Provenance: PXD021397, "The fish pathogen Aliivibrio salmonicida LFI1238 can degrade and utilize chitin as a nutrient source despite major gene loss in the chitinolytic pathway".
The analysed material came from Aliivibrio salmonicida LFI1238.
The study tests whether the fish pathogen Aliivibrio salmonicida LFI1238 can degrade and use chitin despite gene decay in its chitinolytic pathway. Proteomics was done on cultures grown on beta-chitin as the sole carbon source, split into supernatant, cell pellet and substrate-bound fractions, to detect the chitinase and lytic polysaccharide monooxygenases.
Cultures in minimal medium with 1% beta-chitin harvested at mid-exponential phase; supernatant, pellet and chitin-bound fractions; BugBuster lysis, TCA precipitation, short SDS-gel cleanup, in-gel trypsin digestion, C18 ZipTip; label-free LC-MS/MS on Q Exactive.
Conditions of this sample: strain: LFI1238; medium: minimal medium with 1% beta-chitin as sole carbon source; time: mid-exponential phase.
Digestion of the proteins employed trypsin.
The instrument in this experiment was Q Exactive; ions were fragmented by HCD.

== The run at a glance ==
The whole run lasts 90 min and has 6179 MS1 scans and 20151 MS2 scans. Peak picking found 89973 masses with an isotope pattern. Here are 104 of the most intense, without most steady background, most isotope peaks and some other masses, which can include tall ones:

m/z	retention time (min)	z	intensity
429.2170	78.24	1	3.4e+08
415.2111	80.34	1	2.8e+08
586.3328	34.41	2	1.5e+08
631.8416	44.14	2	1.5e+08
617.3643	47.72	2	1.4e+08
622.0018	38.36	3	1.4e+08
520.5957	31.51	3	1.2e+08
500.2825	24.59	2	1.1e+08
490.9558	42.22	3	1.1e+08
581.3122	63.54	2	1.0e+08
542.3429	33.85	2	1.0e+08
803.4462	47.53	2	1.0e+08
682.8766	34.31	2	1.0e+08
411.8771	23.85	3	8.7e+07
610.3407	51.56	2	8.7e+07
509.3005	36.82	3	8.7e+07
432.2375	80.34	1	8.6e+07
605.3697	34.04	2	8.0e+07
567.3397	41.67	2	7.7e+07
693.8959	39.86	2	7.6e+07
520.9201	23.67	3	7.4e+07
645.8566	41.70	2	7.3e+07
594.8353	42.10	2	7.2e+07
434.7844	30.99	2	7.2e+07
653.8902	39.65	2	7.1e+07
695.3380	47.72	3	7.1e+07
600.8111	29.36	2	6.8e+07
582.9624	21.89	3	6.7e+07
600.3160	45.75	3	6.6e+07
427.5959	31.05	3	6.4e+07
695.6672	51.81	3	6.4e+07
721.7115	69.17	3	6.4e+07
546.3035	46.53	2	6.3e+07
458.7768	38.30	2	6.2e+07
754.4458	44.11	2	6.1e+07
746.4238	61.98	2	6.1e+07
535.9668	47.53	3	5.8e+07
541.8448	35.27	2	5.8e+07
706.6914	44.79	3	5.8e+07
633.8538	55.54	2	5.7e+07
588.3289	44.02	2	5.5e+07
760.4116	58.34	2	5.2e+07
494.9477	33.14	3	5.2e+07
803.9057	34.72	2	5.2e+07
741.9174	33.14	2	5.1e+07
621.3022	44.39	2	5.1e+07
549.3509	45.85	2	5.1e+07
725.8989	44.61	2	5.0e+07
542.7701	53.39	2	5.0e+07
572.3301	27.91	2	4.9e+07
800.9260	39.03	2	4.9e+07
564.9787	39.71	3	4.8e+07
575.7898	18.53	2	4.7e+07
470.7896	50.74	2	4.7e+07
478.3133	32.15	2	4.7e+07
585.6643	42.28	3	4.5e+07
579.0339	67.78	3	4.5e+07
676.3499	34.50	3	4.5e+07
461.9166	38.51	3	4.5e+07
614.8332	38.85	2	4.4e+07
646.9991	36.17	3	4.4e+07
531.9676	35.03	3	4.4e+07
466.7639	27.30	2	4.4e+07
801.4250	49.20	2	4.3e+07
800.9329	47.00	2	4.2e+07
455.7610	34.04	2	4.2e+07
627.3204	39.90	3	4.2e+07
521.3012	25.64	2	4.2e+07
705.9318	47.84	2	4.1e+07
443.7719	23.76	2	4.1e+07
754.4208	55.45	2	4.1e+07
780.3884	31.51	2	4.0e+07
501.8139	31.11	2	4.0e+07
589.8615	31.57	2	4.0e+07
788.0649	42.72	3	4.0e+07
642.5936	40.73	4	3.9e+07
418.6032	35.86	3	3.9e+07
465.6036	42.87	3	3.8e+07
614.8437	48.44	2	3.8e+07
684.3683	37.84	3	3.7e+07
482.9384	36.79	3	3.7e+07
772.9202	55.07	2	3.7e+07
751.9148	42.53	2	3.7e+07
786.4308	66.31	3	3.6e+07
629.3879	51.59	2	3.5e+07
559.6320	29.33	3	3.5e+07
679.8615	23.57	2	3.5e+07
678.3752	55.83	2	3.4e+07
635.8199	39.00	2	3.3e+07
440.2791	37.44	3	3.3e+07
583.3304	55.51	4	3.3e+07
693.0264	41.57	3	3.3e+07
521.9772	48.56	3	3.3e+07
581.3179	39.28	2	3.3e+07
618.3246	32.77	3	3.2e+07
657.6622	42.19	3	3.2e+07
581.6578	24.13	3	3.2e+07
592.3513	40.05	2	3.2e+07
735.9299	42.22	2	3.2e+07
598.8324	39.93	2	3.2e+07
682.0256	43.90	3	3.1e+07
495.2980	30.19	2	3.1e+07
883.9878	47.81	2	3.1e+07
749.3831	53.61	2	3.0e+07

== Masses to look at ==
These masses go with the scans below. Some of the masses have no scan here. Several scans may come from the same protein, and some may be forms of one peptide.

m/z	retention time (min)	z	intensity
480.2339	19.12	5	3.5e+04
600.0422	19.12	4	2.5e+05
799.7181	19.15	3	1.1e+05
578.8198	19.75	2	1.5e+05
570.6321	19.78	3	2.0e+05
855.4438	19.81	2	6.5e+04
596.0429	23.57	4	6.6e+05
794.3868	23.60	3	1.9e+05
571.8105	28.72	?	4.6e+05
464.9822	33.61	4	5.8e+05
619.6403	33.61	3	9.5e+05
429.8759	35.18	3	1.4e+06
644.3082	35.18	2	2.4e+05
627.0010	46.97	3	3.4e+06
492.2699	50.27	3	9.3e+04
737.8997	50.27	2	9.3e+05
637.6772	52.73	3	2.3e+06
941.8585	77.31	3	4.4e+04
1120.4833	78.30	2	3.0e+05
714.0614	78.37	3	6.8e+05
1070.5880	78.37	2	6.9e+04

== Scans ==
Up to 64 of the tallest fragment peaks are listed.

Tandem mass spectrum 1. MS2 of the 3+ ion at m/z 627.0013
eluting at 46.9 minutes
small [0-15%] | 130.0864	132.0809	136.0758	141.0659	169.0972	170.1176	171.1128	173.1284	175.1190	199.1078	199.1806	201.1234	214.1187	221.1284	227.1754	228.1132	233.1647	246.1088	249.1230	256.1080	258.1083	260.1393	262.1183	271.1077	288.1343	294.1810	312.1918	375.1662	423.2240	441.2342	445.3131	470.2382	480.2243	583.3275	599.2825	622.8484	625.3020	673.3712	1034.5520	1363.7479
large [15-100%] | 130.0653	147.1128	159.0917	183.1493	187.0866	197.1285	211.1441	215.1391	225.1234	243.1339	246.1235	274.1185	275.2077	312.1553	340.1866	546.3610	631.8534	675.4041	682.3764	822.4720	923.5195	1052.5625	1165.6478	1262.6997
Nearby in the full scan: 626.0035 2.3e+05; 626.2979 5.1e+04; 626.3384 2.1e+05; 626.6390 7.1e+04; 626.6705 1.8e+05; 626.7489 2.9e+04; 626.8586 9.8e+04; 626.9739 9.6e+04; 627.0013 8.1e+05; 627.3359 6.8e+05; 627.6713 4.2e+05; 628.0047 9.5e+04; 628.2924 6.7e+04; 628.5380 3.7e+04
Fragment matches: 147.1128 = y1 +K; 275.2077 = y2 +K; 445.3131 = y4 +GL; 546.3610 = y5 +T; 675.4041 = y6 +E; 822.4720 = y7 +F; 923.5195 = y8 +T; 1052.5625 = y9 +E; 1165.6478 = y10 +L; 583.3275 = y10^2+; 1262.6997 = y11 +P; 631.8534 = y11^2+; 1363.7479 = y12 +T; 682.3764 = y12^2+; 243.1339 = b2 +EL; 130.0864 = y1-NH3; 1034.5520 = y9-H2O; 622.8484 = y11-H2O^2+; 673.3712 = y12-H2O^2+; 225.1234 = b2-H2O; 312.1553 = b3-H2O; 599.2825 = b5-H2O; 215.1391 = a2; 171.1128 = int(GL); 173.1284 = int(LS-CO); 183.1493 = int(PL-CO); 199.1078 = int(TP); 201.1234 = int(LS); 211.1441 = int(PL); 221.1284 = int(TF-CO); 246.1235 = int(SW-CO); 249.1230 = int(TF); 256.1080 = int(SW-H2O); 260.1393 = int(WT-CO); 274.1185 = int(SW); 288.1343 = int(WT); 294.1810 = int(TPL-H2O); 312.1918 = int(TPL); 340.1866 = int(PLE); 375.1662 = int(SWT); 441.2342 = int(TPLE); 159.0917 = immonium W
Peptide: ELSWTPLETFETGLKK
Match probability: 0.99
Other contenders: none close

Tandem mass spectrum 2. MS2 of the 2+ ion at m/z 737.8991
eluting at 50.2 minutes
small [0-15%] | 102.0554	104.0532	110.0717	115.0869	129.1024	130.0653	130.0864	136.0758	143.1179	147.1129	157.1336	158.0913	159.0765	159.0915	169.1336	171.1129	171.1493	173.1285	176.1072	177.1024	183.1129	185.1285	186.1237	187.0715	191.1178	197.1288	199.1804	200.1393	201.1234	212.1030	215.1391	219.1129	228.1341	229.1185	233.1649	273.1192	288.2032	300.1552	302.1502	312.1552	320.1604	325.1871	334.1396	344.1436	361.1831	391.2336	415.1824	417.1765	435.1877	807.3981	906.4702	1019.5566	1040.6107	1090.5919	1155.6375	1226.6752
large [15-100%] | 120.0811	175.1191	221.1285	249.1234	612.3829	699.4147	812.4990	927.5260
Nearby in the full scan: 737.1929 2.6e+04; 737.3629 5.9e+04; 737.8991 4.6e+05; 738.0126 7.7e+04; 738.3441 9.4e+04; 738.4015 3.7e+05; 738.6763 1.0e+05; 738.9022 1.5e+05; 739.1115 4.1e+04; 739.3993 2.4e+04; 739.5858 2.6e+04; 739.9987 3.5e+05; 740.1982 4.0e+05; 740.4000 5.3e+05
Fragment matches: 175.1191 = y1 +R; 288.2032 = y2 +L; 612.3829 = y5 +PNL; 699.4147 = y6 +S; 812.4990 = y7 +L; 927.5260 = y8 +D; 1040.6107 = y9 +L; 1155.6375 = y10 +D; 1226.6752 = y11 +A; 249.1234 = b2 +TF; 320.1604 = b3 +A; 435.1877 = b4 +D; 158.0913 = y1-NH3; 302.1502 = b3-H2O; 417.1765 = b4-H2O; 221.1285 = a2; 159.0765 = int(AD-CO); 173.1285 = int(LS-CO); 183.1129 = int(LS-H2O); 187.0715 = int(AD); 191.1178 = int(FA-CO); 200.1393 = int(NL-CO); 201.1234 = int(LS); 212.1030 = int(PN); 219.1129 = int(FA); 228.1341 = int(NL); 229.1185 = int(DL); 300.1552 = int(ADL); 325.1871 = int(PNL); 334.1396 = int(FAD); 344.1436 = int(DLD); 415.1824 = int(ADLD); 120.0811 = immonium F
Peptide: TFADLDLSPNLLR
Match probability: 0.99
Other contenders: none close

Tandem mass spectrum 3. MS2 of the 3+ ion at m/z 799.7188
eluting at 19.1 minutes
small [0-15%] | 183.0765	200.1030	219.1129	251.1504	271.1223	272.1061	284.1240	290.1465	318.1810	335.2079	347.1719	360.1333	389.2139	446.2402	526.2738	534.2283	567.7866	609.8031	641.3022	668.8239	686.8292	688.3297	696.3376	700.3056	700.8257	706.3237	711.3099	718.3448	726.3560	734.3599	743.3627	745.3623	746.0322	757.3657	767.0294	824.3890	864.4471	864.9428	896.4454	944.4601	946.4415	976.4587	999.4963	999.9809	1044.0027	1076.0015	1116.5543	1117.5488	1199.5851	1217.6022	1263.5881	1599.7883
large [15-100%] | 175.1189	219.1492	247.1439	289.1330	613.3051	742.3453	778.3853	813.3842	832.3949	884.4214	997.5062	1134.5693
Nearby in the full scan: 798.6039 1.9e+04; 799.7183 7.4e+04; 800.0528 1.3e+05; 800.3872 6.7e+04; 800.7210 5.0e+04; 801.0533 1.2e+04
Fragment matches: 175.1189 = y1 +R; 290.1465 = y2 +D; 389.2139 = y3 +V; 526.2738 = y4 +H; 613.3051 = y5 +S; 742.3453 = y6 +E; 813.3842 = y7 +A; 884.4214 = y8 +A; 997.5062 = y9 +L; 1134.5693 = y10 +H; 567.7866 = y10^2+; 641.3022 = y11^2+ +M(ox); 726.3560 = y13^2+ +AV; 832.3949 = y15^2+ +PD; 896.4454 = y16^2+ +K; 976.4587 = y17^2+ +C(cam); 1076.0015 = y19^2+ +AQ; 247.1439 = b2 +VF; 318.1810 = b3 +A; 446.2402 = b4 +Q; 734.3599 = b6 +C(cam)K; 946.4415 = b8 +PD; 1116.5543 = b10 +AV; 1263.5881 = b11 +M(ox); 700.8257 = b12^2+ +H; 757.3657 = b13^2+ +L; 1217.6022 = y11-CH4SO; 1599.7883 = y15-CH4SO; 864.4471 = y16-CH4SO^2+; 944.4601 = y17-CH4SO^2+; 1044.0027 = y19-CH4SO^2+; 1199.5851 = b11-CH4SO; 219.1492 = a2; 778.3853 = p-CH4SO^3+; 200.1030 = int(AQ); 219.1129 = int(FA); 251.1504 = int(HL); 284.1240 = int(PDA); 289.1330 = int(C(cam)K); 347.1719 = int(FAQ); 360.1333 = int(AQC(cam)); 864.9428 = y16-CH4SO^2+ 13C; 1117.5488 = b10 13C
Peptide: VFAQC(cam)KPDAVM(ox)HLAAESHVDR
Match probability: 0.99
Other contenders: none close

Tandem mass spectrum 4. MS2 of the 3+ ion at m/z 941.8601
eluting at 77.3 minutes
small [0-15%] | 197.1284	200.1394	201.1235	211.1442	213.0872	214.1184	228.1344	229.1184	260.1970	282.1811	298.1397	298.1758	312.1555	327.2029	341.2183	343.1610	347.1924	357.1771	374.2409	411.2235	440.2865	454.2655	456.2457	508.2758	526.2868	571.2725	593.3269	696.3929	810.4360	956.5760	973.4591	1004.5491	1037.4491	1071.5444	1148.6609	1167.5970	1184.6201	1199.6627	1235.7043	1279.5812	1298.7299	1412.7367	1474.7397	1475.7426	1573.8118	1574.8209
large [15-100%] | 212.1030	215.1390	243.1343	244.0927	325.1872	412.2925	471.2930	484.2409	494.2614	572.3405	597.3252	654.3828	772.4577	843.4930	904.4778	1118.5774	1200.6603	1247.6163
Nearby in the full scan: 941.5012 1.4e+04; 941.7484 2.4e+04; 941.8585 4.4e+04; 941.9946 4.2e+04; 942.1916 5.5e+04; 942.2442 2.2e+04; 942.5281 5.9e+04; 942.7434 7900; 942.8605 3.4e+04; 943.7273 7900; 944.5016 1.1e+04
Fragment matches: 260.1970 = y2 +IK; 374.2409 = y3 +N; 471.2930 = y4 +P; 572.3405 = y5 +T; 772.4577 = y7 +SL; 843.4930 = y8 +A; 956.5760 = y9 +L; 1199.6627 = y11 +NE; 1298.7299 = y12 +V; 341.2183 = b4; 440.2865 = b5 +V; 1071.5444 = b11; 1184.6201 = b12 +L; 1412.7367 = b14 +ID; 454.2655 = y4-NH3; 1167.5970 = b12-NH3; 412.2925 = a5; 325.1872 = int(PNI); 327.2029 = int(IVN); 343.1610 = int(VNE); 357.1771 = int(NEL); 456.2457 = int(NLID)
Peptide: GLLGVTTNSNNLIDIVNELASLTPNIK
Match probability: 0.90
Other contenders: none close

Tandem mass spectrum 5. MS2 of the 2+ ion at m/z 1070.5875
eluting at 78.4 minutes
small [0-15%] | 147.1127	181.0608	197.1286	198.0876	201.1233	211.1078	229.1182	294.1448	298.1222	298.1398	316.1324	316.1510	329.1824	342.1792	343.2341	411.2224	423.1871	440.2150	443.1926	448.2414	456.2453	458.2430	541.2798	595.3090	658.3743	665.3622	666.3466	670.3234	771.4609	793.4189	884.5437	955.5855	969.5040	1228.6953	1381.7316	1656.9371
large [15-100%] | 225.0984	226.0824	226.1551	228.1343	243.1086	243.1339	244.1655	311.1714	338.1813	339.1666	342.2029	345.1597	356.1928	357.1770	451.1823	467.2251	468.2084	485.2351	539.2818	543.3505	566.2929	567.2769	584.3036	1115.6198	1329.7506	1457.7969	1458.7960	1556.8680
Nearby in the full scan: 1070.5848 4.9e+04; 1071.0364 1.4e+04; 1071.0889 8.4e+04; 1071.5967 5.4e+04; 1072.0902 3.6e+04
Fragment matches: 147.1127 = y1 +K; 244.1655 = y2 +P; 343.2341 = y3 +V; 543.3505 = y5 +SL; 658.3743 = y6 +D; 771.4609 = y7 +L; 884.5437 = y8 +I; 955.5855 = y9 +A; 1115.6198 = y10 +C(cam); 1228.6953 = y11 +I; 1329.7506 = y12 +T; 1457.7969 = y13 +Q; 1556.8680 = y14 +V; 243.1086 = b2 +QN; 356.1928 = b3 +L; 485.2351 = b4 +E; 584.3036 = b5 +V; 226.1551 = y2-H2O; 225.0984 = b2-H2O; 226.0824 = b2-NH3; 338.1813 = b3-H2O; 339.1666 = b3-NH3; 467.2251 = b4-H2O; 468.2084 = b4-NH3; 566.2929 = b5-H2O; 567.2769 = b5-NH3; 665.3622 = b6-H2O; 666.3466 = b6-NH3; 793.4189 = b7-H2O; 197.1286 = int(VP); 201.1233 = int(SL); 211.1078 = int(EV-H2O); 228.1343 = int(NL); 229.1182 = int(EV); 243.1339 = int(LE); 298.1398 = int(LDS-H2O); 311.1714 = int(VQT-H2O); 316.1510 = int(LDS); 329.1824 = int(VQT); 342.2029 = int(LEV); 345.1597 = int(IC(cam)A); 357.1770 = int(NLE); 456.2453 = int(NLEV); 458.2430 = int(IC(cam)AI); 1458.7960 = y13 13C
Peptide: QNLEVVQTIC(cam)AILDSLVPK
Match probability: 0.99
Other contenders: none close

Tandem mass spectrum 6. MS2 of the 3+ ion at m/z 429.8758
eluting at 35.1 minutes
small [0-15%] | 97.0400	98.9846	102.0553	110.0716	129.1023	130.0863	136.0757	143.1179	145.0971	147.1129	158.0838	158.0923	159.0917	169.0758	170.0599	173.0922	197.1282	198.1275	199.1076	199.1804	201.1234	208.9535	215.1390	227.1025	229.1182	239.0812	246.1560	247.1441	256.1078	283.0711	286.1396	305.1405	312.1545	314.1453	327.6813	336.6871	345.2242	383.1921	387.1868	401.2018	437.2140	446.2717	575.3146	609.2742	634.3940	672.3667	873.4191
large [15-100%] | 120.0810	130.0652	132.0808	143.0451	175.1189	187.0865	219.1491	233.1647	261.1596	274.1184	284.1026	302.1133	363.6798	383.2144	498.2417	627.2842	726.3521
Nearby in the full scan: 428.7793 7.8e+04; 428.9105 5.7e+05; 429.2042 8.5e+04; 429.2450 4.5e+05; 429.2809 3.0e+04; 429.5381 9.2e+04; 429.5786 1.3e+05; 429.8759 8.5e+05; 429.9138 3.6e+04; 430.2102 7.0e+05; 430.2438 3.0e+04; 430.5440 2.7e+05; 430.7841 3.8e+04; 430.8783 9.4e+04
Fragment matches: 175.1189 = y1 +R; 246.1560 = y2 +A; 383.2144 = y3 +H; 498.2417 = y4 +D; 627.2842 = y5 +E; 314.1453 = y5^2+; 726.3521 = y6 +V; 363.6798 = y6^2+; 873.4191 = y7 +F; 437.2140 = y7^2+; 302.1133 = b2 +DW; 158.0923 = y1-NH3; 609.2742 = y5-H2O; 305.1405 = y5-H2O^2+; 284.1026 = b2-H2O; 274.1184 = a2; 201.1234 = int(VE-CO); 219.1491 = int(FV-CO); 229.1182 = int(VE); 233.1647 = int(LF-CO); 247.1441 = int(FV); 261.1596 = int(LF); 102.0553 = immonium E; 110.0716 = immonium H; 120.0810 = immonium F; 159.0917 = immonium W
Peptide: DWLFVEDHAR
Match probability: 0.99
Other contenders: none close
Probable co-eluting peptide: TAVDLLPETVAR (3+, m/z 428.91): 173.0922 = b2; 345.2242 = y3; 387.1868 = b4; 446.2717 = y4; 575.3146 = y5; 672.3667 = y6

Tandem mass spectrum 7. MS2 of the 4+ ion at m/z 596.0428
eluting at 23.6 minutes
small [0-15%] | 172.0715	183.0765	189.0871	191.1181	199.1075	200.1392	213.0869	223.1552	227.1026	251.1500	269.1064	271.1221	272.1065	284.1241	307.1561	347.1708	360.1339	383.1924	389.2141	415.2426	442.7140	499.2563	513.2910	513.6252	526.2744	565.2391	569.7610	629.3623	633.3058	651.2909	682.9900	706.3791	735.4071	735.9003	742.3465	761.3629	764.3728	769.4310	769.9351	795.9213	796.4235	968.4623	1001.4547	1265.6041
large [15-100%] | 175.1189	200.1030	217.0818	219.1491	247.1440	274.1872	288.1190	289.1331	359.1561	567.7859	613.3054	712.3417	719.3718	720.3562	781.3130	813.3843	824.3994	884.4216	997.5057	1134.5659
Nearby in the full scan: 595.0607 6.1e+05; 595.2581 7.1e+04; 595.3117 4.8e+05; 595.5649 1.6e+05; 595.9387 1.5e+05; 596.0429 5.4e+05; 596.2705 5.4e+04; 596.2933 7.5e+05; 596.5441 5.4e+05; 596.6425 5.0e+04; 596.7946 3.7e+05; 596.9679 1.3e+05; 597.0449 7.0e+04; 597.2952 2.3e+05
Against scan 3, this peptide measures about 15.99 Da lighter. The peaks in common include scan 3's y4, y5, y6, y7, y8, y9, y10 and y10^2+. Shifted by that mass, divided by the ion's charge: that scan's y11^2+ to 633.3058, y15^2+ to 824.3994, y17^2+ to 968.4623.
Fragment matches: 175.1189 = y1 +R; 389.2141 = y3 +VD; 526.2744 = y4 +H; 613.3054 = y5 +S; 307.1561 = y5^2+; 742.3465 = y6 +E; 813.3843 = y7 +A; 884.4216 = y8 +A; 442.7140 = y8^2+; 997.5057 = y9 +L; 499.2563 = y9^2+; 1134.5659 = y10 +H; 567.7859 = y10^2+; 1265.6041 = y11 +M; 633.3058 = y11^2+; 824.3994 = y15^2+; 968.4623 = y17^2+ +C(cam)K; 712.3417 = y19^3+ +AQ; 761.3629 = y20^3+ +F; 247.1440 = b2 +VF; 219.1491 = a2; 189.0871 = int(ES-CO); 200.1030 = int(AQ); 213.0869 = int(PD); 217.0818 = int(ES); 223.1552 = int(HL-CO); 251.1500 = int(HL); 269.1064 = int(MH); 284.1241 = int(PDA); 288.1190 = int(AES); 289.1331 = int(C(cam)K); 347.1708 = int(FAQ); 359.1561 = int(AAES); 360.1339 = int(AQC(cam)); 383.1924 = int(PDAV); 651.2909 = int(PDAVMH)
Peptide: VFAQC(cam)KPDAVMHLAAESHVDR
Match probability: 0.99
Other contenders: none close

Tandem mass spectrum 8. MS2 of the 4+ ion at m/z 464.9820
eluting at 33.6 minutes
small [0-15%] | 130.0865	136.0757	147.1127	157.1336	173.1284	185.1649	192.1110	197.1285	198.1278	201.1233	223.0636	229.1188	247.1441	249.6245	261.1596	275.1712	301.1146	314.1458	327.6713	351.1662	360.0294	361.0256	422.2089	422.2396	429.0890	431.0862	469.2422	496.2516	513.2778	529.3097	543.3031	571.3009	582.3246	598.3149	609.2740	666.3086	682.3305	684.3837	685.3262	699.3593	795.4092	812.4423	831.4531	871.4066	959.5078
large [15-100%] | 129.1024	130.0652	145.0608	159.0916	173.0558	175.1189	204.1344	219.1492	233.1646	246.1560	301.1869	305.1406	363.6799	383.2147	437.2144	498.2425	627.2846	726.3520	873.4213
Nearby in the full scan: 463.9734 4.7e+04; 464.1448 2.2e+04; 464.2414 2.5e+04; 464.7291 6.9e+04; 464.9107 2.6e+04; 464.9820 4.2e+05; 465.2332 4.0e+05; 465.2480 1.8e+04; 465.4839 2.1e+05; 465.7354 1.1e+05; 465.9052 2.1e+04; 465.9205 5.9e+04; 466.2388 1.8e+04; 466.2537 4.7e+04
Against scan 6, the neutral mass is about 569.29 Da heavier. Shared peaks include that scan's y3, y4, y5, y5^2+, y6, y6^2+, y7 and y7^2+. Moved by the same mass: that scan's b2 to 871.4066 (b7 here).
Fragment matches: 175.1189 = y1 +R; 246.1560 = y2 +A; 383.2147 = y3 +H; 192.1110 = y3^2+; 498.2425 = y4 +D; 249.6245 = y4^2+; 627.2846 = y5 +E; 314.1458 = y5^2+; 726.3520 = y6 +V; 363.6799 = y6^2+; 873.4213 = y7 +F; 437.2144 = y7^2+; 173.0558 = b2 +GD; 301.1146 = b3 +Q; 685.3262 = b6 +IRD; 871.4066 = b7 +W; 609.2740 = y5-H2O; 305.1406 = y5-H2O^2+; 145.0608 = a2; 201.1233 = int(VE-CO); 219.1492 = int(FV-CO); 229.1188 = int(VE); 233.1646 = int(LF-CO); 247.1441 = int(FV); 261.1596 = int(LF); 513.2778 = int(DQIR); 571.3009 = int(IRDW); 159.0916 = immonium W
Peptide: GDQIRDWLFVEDHAR
Match probability: 0.99
Other contenders: none close
Probable co-eluting peptide: KPQDLFDEFAGK (3+, m/z 465.57): 147.1127 = y1; 204.1344 = y2; 275.1712 = y3; 422.2396 = y4; 469.2422 = b4; 582.3246 = b5; 666.3086 = y6

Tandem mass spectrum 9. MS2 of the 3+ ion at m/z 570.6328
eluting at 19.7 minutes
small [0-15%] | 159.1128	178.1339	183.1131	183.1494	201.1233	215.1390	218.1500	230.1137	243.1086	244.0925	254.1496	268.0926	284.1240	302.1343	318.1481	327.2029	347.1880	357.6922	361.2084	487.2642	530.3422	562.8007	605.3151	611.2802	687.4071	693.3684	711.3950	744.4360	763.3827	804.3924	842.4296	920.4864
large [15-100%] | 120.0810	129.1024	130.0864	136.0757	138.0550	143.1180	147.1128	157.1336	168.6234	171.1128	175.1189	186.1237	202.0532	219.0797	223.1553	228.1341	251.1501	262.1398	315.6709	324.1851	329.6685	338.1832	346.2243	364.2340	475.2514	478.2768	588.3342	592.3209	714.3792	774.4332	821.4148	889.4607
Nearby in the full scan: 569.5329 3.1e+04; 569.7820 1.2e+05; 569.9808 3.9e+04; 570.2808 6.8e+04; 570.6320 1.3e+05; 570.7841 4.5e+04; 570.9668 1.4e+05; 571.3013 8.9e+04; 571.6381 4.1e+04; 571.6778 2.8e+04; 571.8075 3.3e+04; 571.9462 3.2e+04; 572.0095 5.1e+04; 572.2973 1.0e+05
Fragment matches: 147.1128 = y1 +K; 262.1398 = y2 +D; 361.2084 = y3 +V; 475.2514 = y4 +N; 588.3342 = y5 +I; 687.4071 = y6 +V; 774.4332 = y7 +S; 889.4607 = y8 +D; 251.1501 = b2 +HI; 364.2340 = b3 +I; 478.2768 = b4 +N; 592.3209 = b5 +N; 693.3684 = b6 +T; 347.1880 = b6^2+; 129.1024 = y1-H2O; 130.0864 = y1-NH3; 346.2243 = b3-H2O; 338.1832 = b6-H2O^2+; 804.3924 = b7-NH3; 223.1553 = a2; 228.1341 = int(IN); 230.1137 = int(TQ); 244.0925 = int(QD); 284.1240 = int(DSV-H2O); 302.1343 = int(DSV); 327.2029 = int(VIN)
Peptide: HIINNTQDSVINVDK
Match probability: 0.99
Other contenders: none close
Probable co-eluting peptide: AM(ox)VPIGSYER (2+, m/z 569.78): 175.1189 = y1; 219.0797 = b2; 318.1481 = b3; 611.2802 = y5; 821.4148 = y7; 920.4864 = y8

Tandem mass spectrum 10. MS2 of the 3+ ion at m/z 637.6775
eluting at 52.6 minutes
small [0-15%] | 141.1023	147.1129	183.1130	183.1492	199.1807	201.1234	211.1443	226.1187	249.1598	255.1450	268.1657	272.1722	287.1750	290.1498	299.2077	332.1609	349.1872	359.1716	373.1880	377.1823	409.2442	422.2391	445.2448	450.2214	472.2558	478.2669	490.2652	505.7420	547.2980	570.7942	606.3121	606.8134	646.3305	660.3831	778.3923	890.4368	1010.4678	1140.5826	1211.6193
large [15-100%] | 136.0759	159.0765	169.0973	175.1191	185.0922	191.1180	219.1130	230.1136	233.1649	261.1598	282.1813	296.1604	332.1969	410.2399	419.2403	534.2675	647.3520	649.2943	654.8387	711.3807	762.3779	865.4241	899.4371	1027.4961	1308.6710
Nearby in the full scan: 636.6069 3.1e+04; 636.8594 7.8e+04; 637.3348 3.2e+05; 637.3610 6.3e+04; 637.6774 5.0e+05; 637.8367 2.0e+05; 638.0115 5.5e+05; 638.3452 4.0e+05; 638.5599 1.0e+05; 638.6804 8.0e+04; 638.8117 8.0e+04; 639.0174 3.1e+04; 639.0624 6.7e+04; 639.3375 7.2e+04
Fragment matches: 175.1191 = y1 +R; 272.1722 = y2 +P; 419.2403 = y3 +F; 534.2675 = y4 +D; 649.2943 = y5 +D; 762.3779 = y6 +L; 899.4371 = y7 +H; 450.2214 = y7^2+; 1027.4961 = y8 +Q; 1140.5826 = y9 +L; 570.7942 = y9^2+; 1211.6193 = y10 +A; 606.3121 = y10^2+; 1308.6710 = y11 +P; 654.8387 = y11^2+; 711.3807 = y12^2+ +L; 159.0765 = b2 +SA; 230.1136 = b3 +A; 377.1823 = b4 +F; 490.2652 = b5 +L; 255.1450 = y2-NH3; 1010.4678 = y8-NH3; 505.7420 = y8-NH3^2+; 646.3305 = y11-NH3^2+; 359.1716 = b4-H2O; 472.2558 = b5-H2O; 349.1872 = a4; 141.1023 = int(PA-CO); 169.0973 = int(PA); 183.1492 = int(LP-CO); 191.1180 = int(AF-CO); 211.1443 = int(LP); 219.1130 = int(AF); 233.1649 = int(FL-CO); 261.1598 = int(FL); 282.1813 = int(LPA); 290.1498 = int(AAF); 332.1969 = int(AFL); 410.2399 = int(PALQ); 547.2980 = int(PALQH); 660.3831 = int(PALQHL); 606.8134 = y10^2+ 13C
Peptide: SAAFLLPALQHLDDFPR
Match probability: 0.99
Other contenders: none close

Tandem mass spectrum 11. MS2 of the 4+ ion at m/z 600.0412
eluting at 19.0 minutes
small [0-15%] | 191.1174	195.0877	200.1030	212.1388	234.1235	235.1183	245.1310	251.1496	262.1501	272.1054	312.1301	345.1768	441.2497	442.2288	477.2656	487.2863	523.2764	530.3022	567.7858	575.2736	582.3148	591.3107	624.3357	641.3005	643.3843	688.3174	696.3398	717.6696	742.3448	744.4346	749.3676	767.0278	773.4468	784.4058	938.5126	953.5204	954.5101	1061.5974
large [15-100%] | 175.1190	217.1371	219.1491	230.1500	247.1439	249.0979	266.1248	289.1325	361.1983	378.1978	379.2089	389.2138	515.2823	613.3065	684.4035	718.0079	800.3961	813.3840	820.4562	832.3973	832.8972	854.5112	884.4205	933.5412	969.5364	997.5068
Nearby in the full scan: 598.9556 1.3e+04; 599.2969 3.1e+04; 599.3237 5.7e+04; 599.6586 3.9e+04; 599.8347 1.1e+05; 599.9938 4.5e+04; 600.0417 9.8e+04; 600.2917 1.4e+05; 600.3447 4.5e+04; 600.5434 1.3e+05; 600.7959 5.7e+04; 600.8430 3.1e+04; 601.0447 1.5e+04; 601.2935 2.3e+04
The same neutral mass as scan 3, at another charge and at about the same time. Recurring here: scan 3's y5, y6, y7, y8, y9, y10^2+, y11^2+ and y15^2+.
Fragment matches: 175.1190 = y1 +R; 389.2138 = y3 +VD; 613.3065 = y5 +SH; 742.3448 = y6 +E; 813.3840 = y7 +A; 884.4205 = y8 +A; 997.5068 = y9 +L; 567.7858 = y10^2+ +H; 641.3005 = y11^2+ +M(ox); 832.3973 = y15^2+; 717.6696 = y19^3+; 575.2736 = y20^4+ +F; 247.1439 = b2 +VF; 800.3961 = y15-CH4SO^2+; 219.1491 = a2; 718.0079 = y19^3+ 13C; 832.8972 = y15^2+ 13C
Peptide: VFAQC(cam)KPDAVM(ox)HLAAESHVDR
Match probability: 0.99
Other contenders: none close
Probable co-eluting peptide: TKDGIPAIVER (2+, m/z 599.84): 230.1500 = b2; 345.1768 = b3; 515.2823 = b5; 684.4035 = y6; 854.5112 = y8; 969.5364 = y9

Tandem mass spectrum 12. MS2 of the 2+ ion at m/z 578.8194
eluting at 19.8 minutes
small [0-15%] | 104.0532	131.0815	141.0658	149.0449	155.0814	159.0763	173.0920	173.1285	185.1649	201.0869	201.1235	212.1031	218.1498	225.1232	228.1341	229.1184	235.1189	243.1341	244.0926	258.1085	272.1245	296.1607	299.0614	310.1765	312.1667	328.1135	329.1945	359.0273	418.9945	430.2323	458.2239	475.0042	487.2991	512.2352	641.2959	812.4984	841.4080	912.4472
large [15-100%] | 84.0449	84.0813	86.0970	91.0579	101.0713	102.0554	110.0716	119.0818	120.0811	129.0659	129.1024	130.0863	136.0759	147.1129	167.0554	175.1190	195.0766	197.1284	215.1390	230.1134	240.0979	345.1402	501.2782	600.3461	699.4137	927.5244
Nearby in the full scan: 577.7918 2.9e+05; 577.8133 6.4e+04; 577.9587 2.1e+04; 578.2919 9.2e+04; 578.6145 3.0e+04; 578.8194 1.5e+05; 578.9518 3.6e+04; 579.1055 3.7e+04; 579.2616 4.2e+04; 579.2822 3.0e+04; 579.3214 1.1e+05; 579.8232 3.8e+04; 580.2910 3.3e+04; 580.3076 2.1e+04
Fragment matches: 175.1190 = y1 +R; 329.1945 = y3 +PG; 501.2782 = y5 +AT; 600.3461 = y6 +V; 699.4137 = y7 +V; 812.4984 = y8 +I; 927.5244 = y9 +D; 230.1134 = b2 +TQ; 345.1402 = b3 +D; 458.2239 = b4 +I; 312.1667 = y3-NH3; 212.1031 = b2-H2O; 328.1135 = b3-NH3; 430.2323 = a4; 84.0449 = immonium Q-NH3; 86.0970 = immonium L/I; 101.0713 = immonium Q
Peptide: TQDIVVATPGR
Match probability: 0.99
Other contenders: none close

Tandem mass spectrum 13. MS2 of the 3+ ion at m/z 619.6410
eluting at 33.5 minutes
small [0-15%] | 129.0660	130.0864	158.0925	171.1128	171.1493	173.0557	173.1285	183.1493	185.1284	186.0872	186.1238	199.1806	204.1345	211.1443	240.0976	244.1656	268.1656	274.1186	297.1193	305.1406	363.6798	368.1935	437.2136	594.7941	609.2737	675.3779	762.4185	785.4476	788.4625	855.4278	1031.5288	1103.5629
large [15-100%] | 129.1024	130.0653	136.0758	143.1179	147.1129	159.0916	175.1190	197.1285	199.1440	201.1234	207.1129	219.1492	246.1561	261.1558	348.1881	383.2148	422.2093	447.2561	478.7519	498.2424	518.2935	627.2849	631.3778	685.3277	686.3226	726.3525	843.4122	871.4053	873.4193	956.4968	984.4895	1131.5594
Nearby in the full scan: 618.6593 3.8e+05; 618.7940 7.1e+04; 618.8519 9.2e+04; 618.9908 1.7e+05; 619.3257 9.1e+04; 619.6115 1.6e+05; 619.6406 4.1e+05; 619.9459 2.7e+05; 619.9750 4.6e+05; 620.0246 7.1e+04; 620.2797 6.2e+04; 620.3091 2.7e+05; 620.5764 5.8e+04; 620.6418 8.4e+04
Same neutral mass as scan 8, in a different charge state and at about the same time. Recurring here: that scan's y2, y3, y4, y5, y6, y6^2+, y7 and y7^2+.
Fragment matches: 175.1190 = y1 +R; 246.1561 = y2 +A; 383.2148 = y3 +H; 498.2424 = y4 +D; 627.2849 = y5 +E; 726.3525 = y6 +V; 363.6798 = y6^2+; 873.4193 = y7 +F; 437.2136 = y7^2+; 173.0557 = b2 +GD; 685.3277 = b6; 871.4053 = b7 +W; 984.4895 = b8 +L; 1131.5594 = b9 +F; 158.0925 = y1-NH3; 609.2737 = y5-H2O; 305.1406 = y5-H2O^2+; 843.4122 = a7; 956.4968 = a8; 1103.5629 = a9; 159.0916 = immonium W
Peptide: GDQIRDWLFVEDHAR
Match probability: 0.99
Other contenders: none close

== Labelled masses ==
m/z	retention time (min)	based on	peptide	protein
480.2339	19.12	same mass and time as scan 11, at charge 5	VFAQC(cam)KPDAVM(ox)HLAAESHVDR	rmlB
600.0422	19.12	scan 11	VFAQC(cam)KPDAVM(ox)HLAAESHVDR	rmlB
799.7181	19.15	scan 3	VFAQC(cam)KPDAVM(ox)HLAAESHVDR	rmlB
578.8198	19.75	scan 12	TQDIVVATPGR	srmB
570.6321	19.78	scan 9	HIINNTQDSVINVDK	rmlB
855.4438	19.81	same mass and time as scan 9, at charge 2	HIINNTQDSVINVDK	rmlB
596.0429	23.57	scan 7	VFAQC(cam)KPDAVMHLAAESHVDR	rmlB
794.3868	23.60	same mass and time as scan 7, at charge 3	VFAQC(cam)KPDAVMHLAAESHVDR	rmlB
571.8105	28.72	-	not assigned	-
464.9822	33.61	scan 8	GDQIRDWLFVEDHAR	rmlB
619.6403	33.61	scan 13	GDQIRDWLFVEDHAR	rmlB
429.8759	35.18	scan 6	DWLFVEDHAR	rmlB
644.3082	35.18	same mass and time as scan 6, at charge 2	DWLFVEDHAR	rmlB
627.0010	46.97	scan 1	ELSWTPLETFETGLKK	rmlB
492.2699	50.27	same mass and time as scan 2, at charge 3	TFADLDLSPNLLR	srmB
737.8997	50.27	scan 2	TFADLDLSPNLLR	srmB
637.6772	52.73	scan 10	SAAFLLPALQHLDDFPR	srmB
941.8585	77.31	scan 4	GLLGVTTNSNNLIDIVNELASLTPNIK	AAA+ ATPase domain-containing protein (B6ES13)
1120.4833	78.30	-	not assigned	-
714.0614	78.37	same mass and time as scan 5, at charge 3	QNLEVVQTIC(cam)AILDSLVPK	rmlB
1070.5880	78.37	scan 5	QNLEVVQTIC(cam)AILDSLVPK	rmlB

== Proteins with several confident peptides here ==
- Scans 1, 3, 5, 6, 7, 8, 9, 11 and 13: 6 peptides of dTDP-glucose 4,6-dehydratase (rmlB, B6EHC6). These scans cover residues 19-33, 68-88, 233-247, 271-289 and 320-335 of its 371 residues.
- Scans 2, 10 and 12: 3 peptides of ATP-dependent RNA helicase SrmB (srmB, B6EMW4). These scans cover residues 4-16, 54-70 and 125-135 of its 416 residues.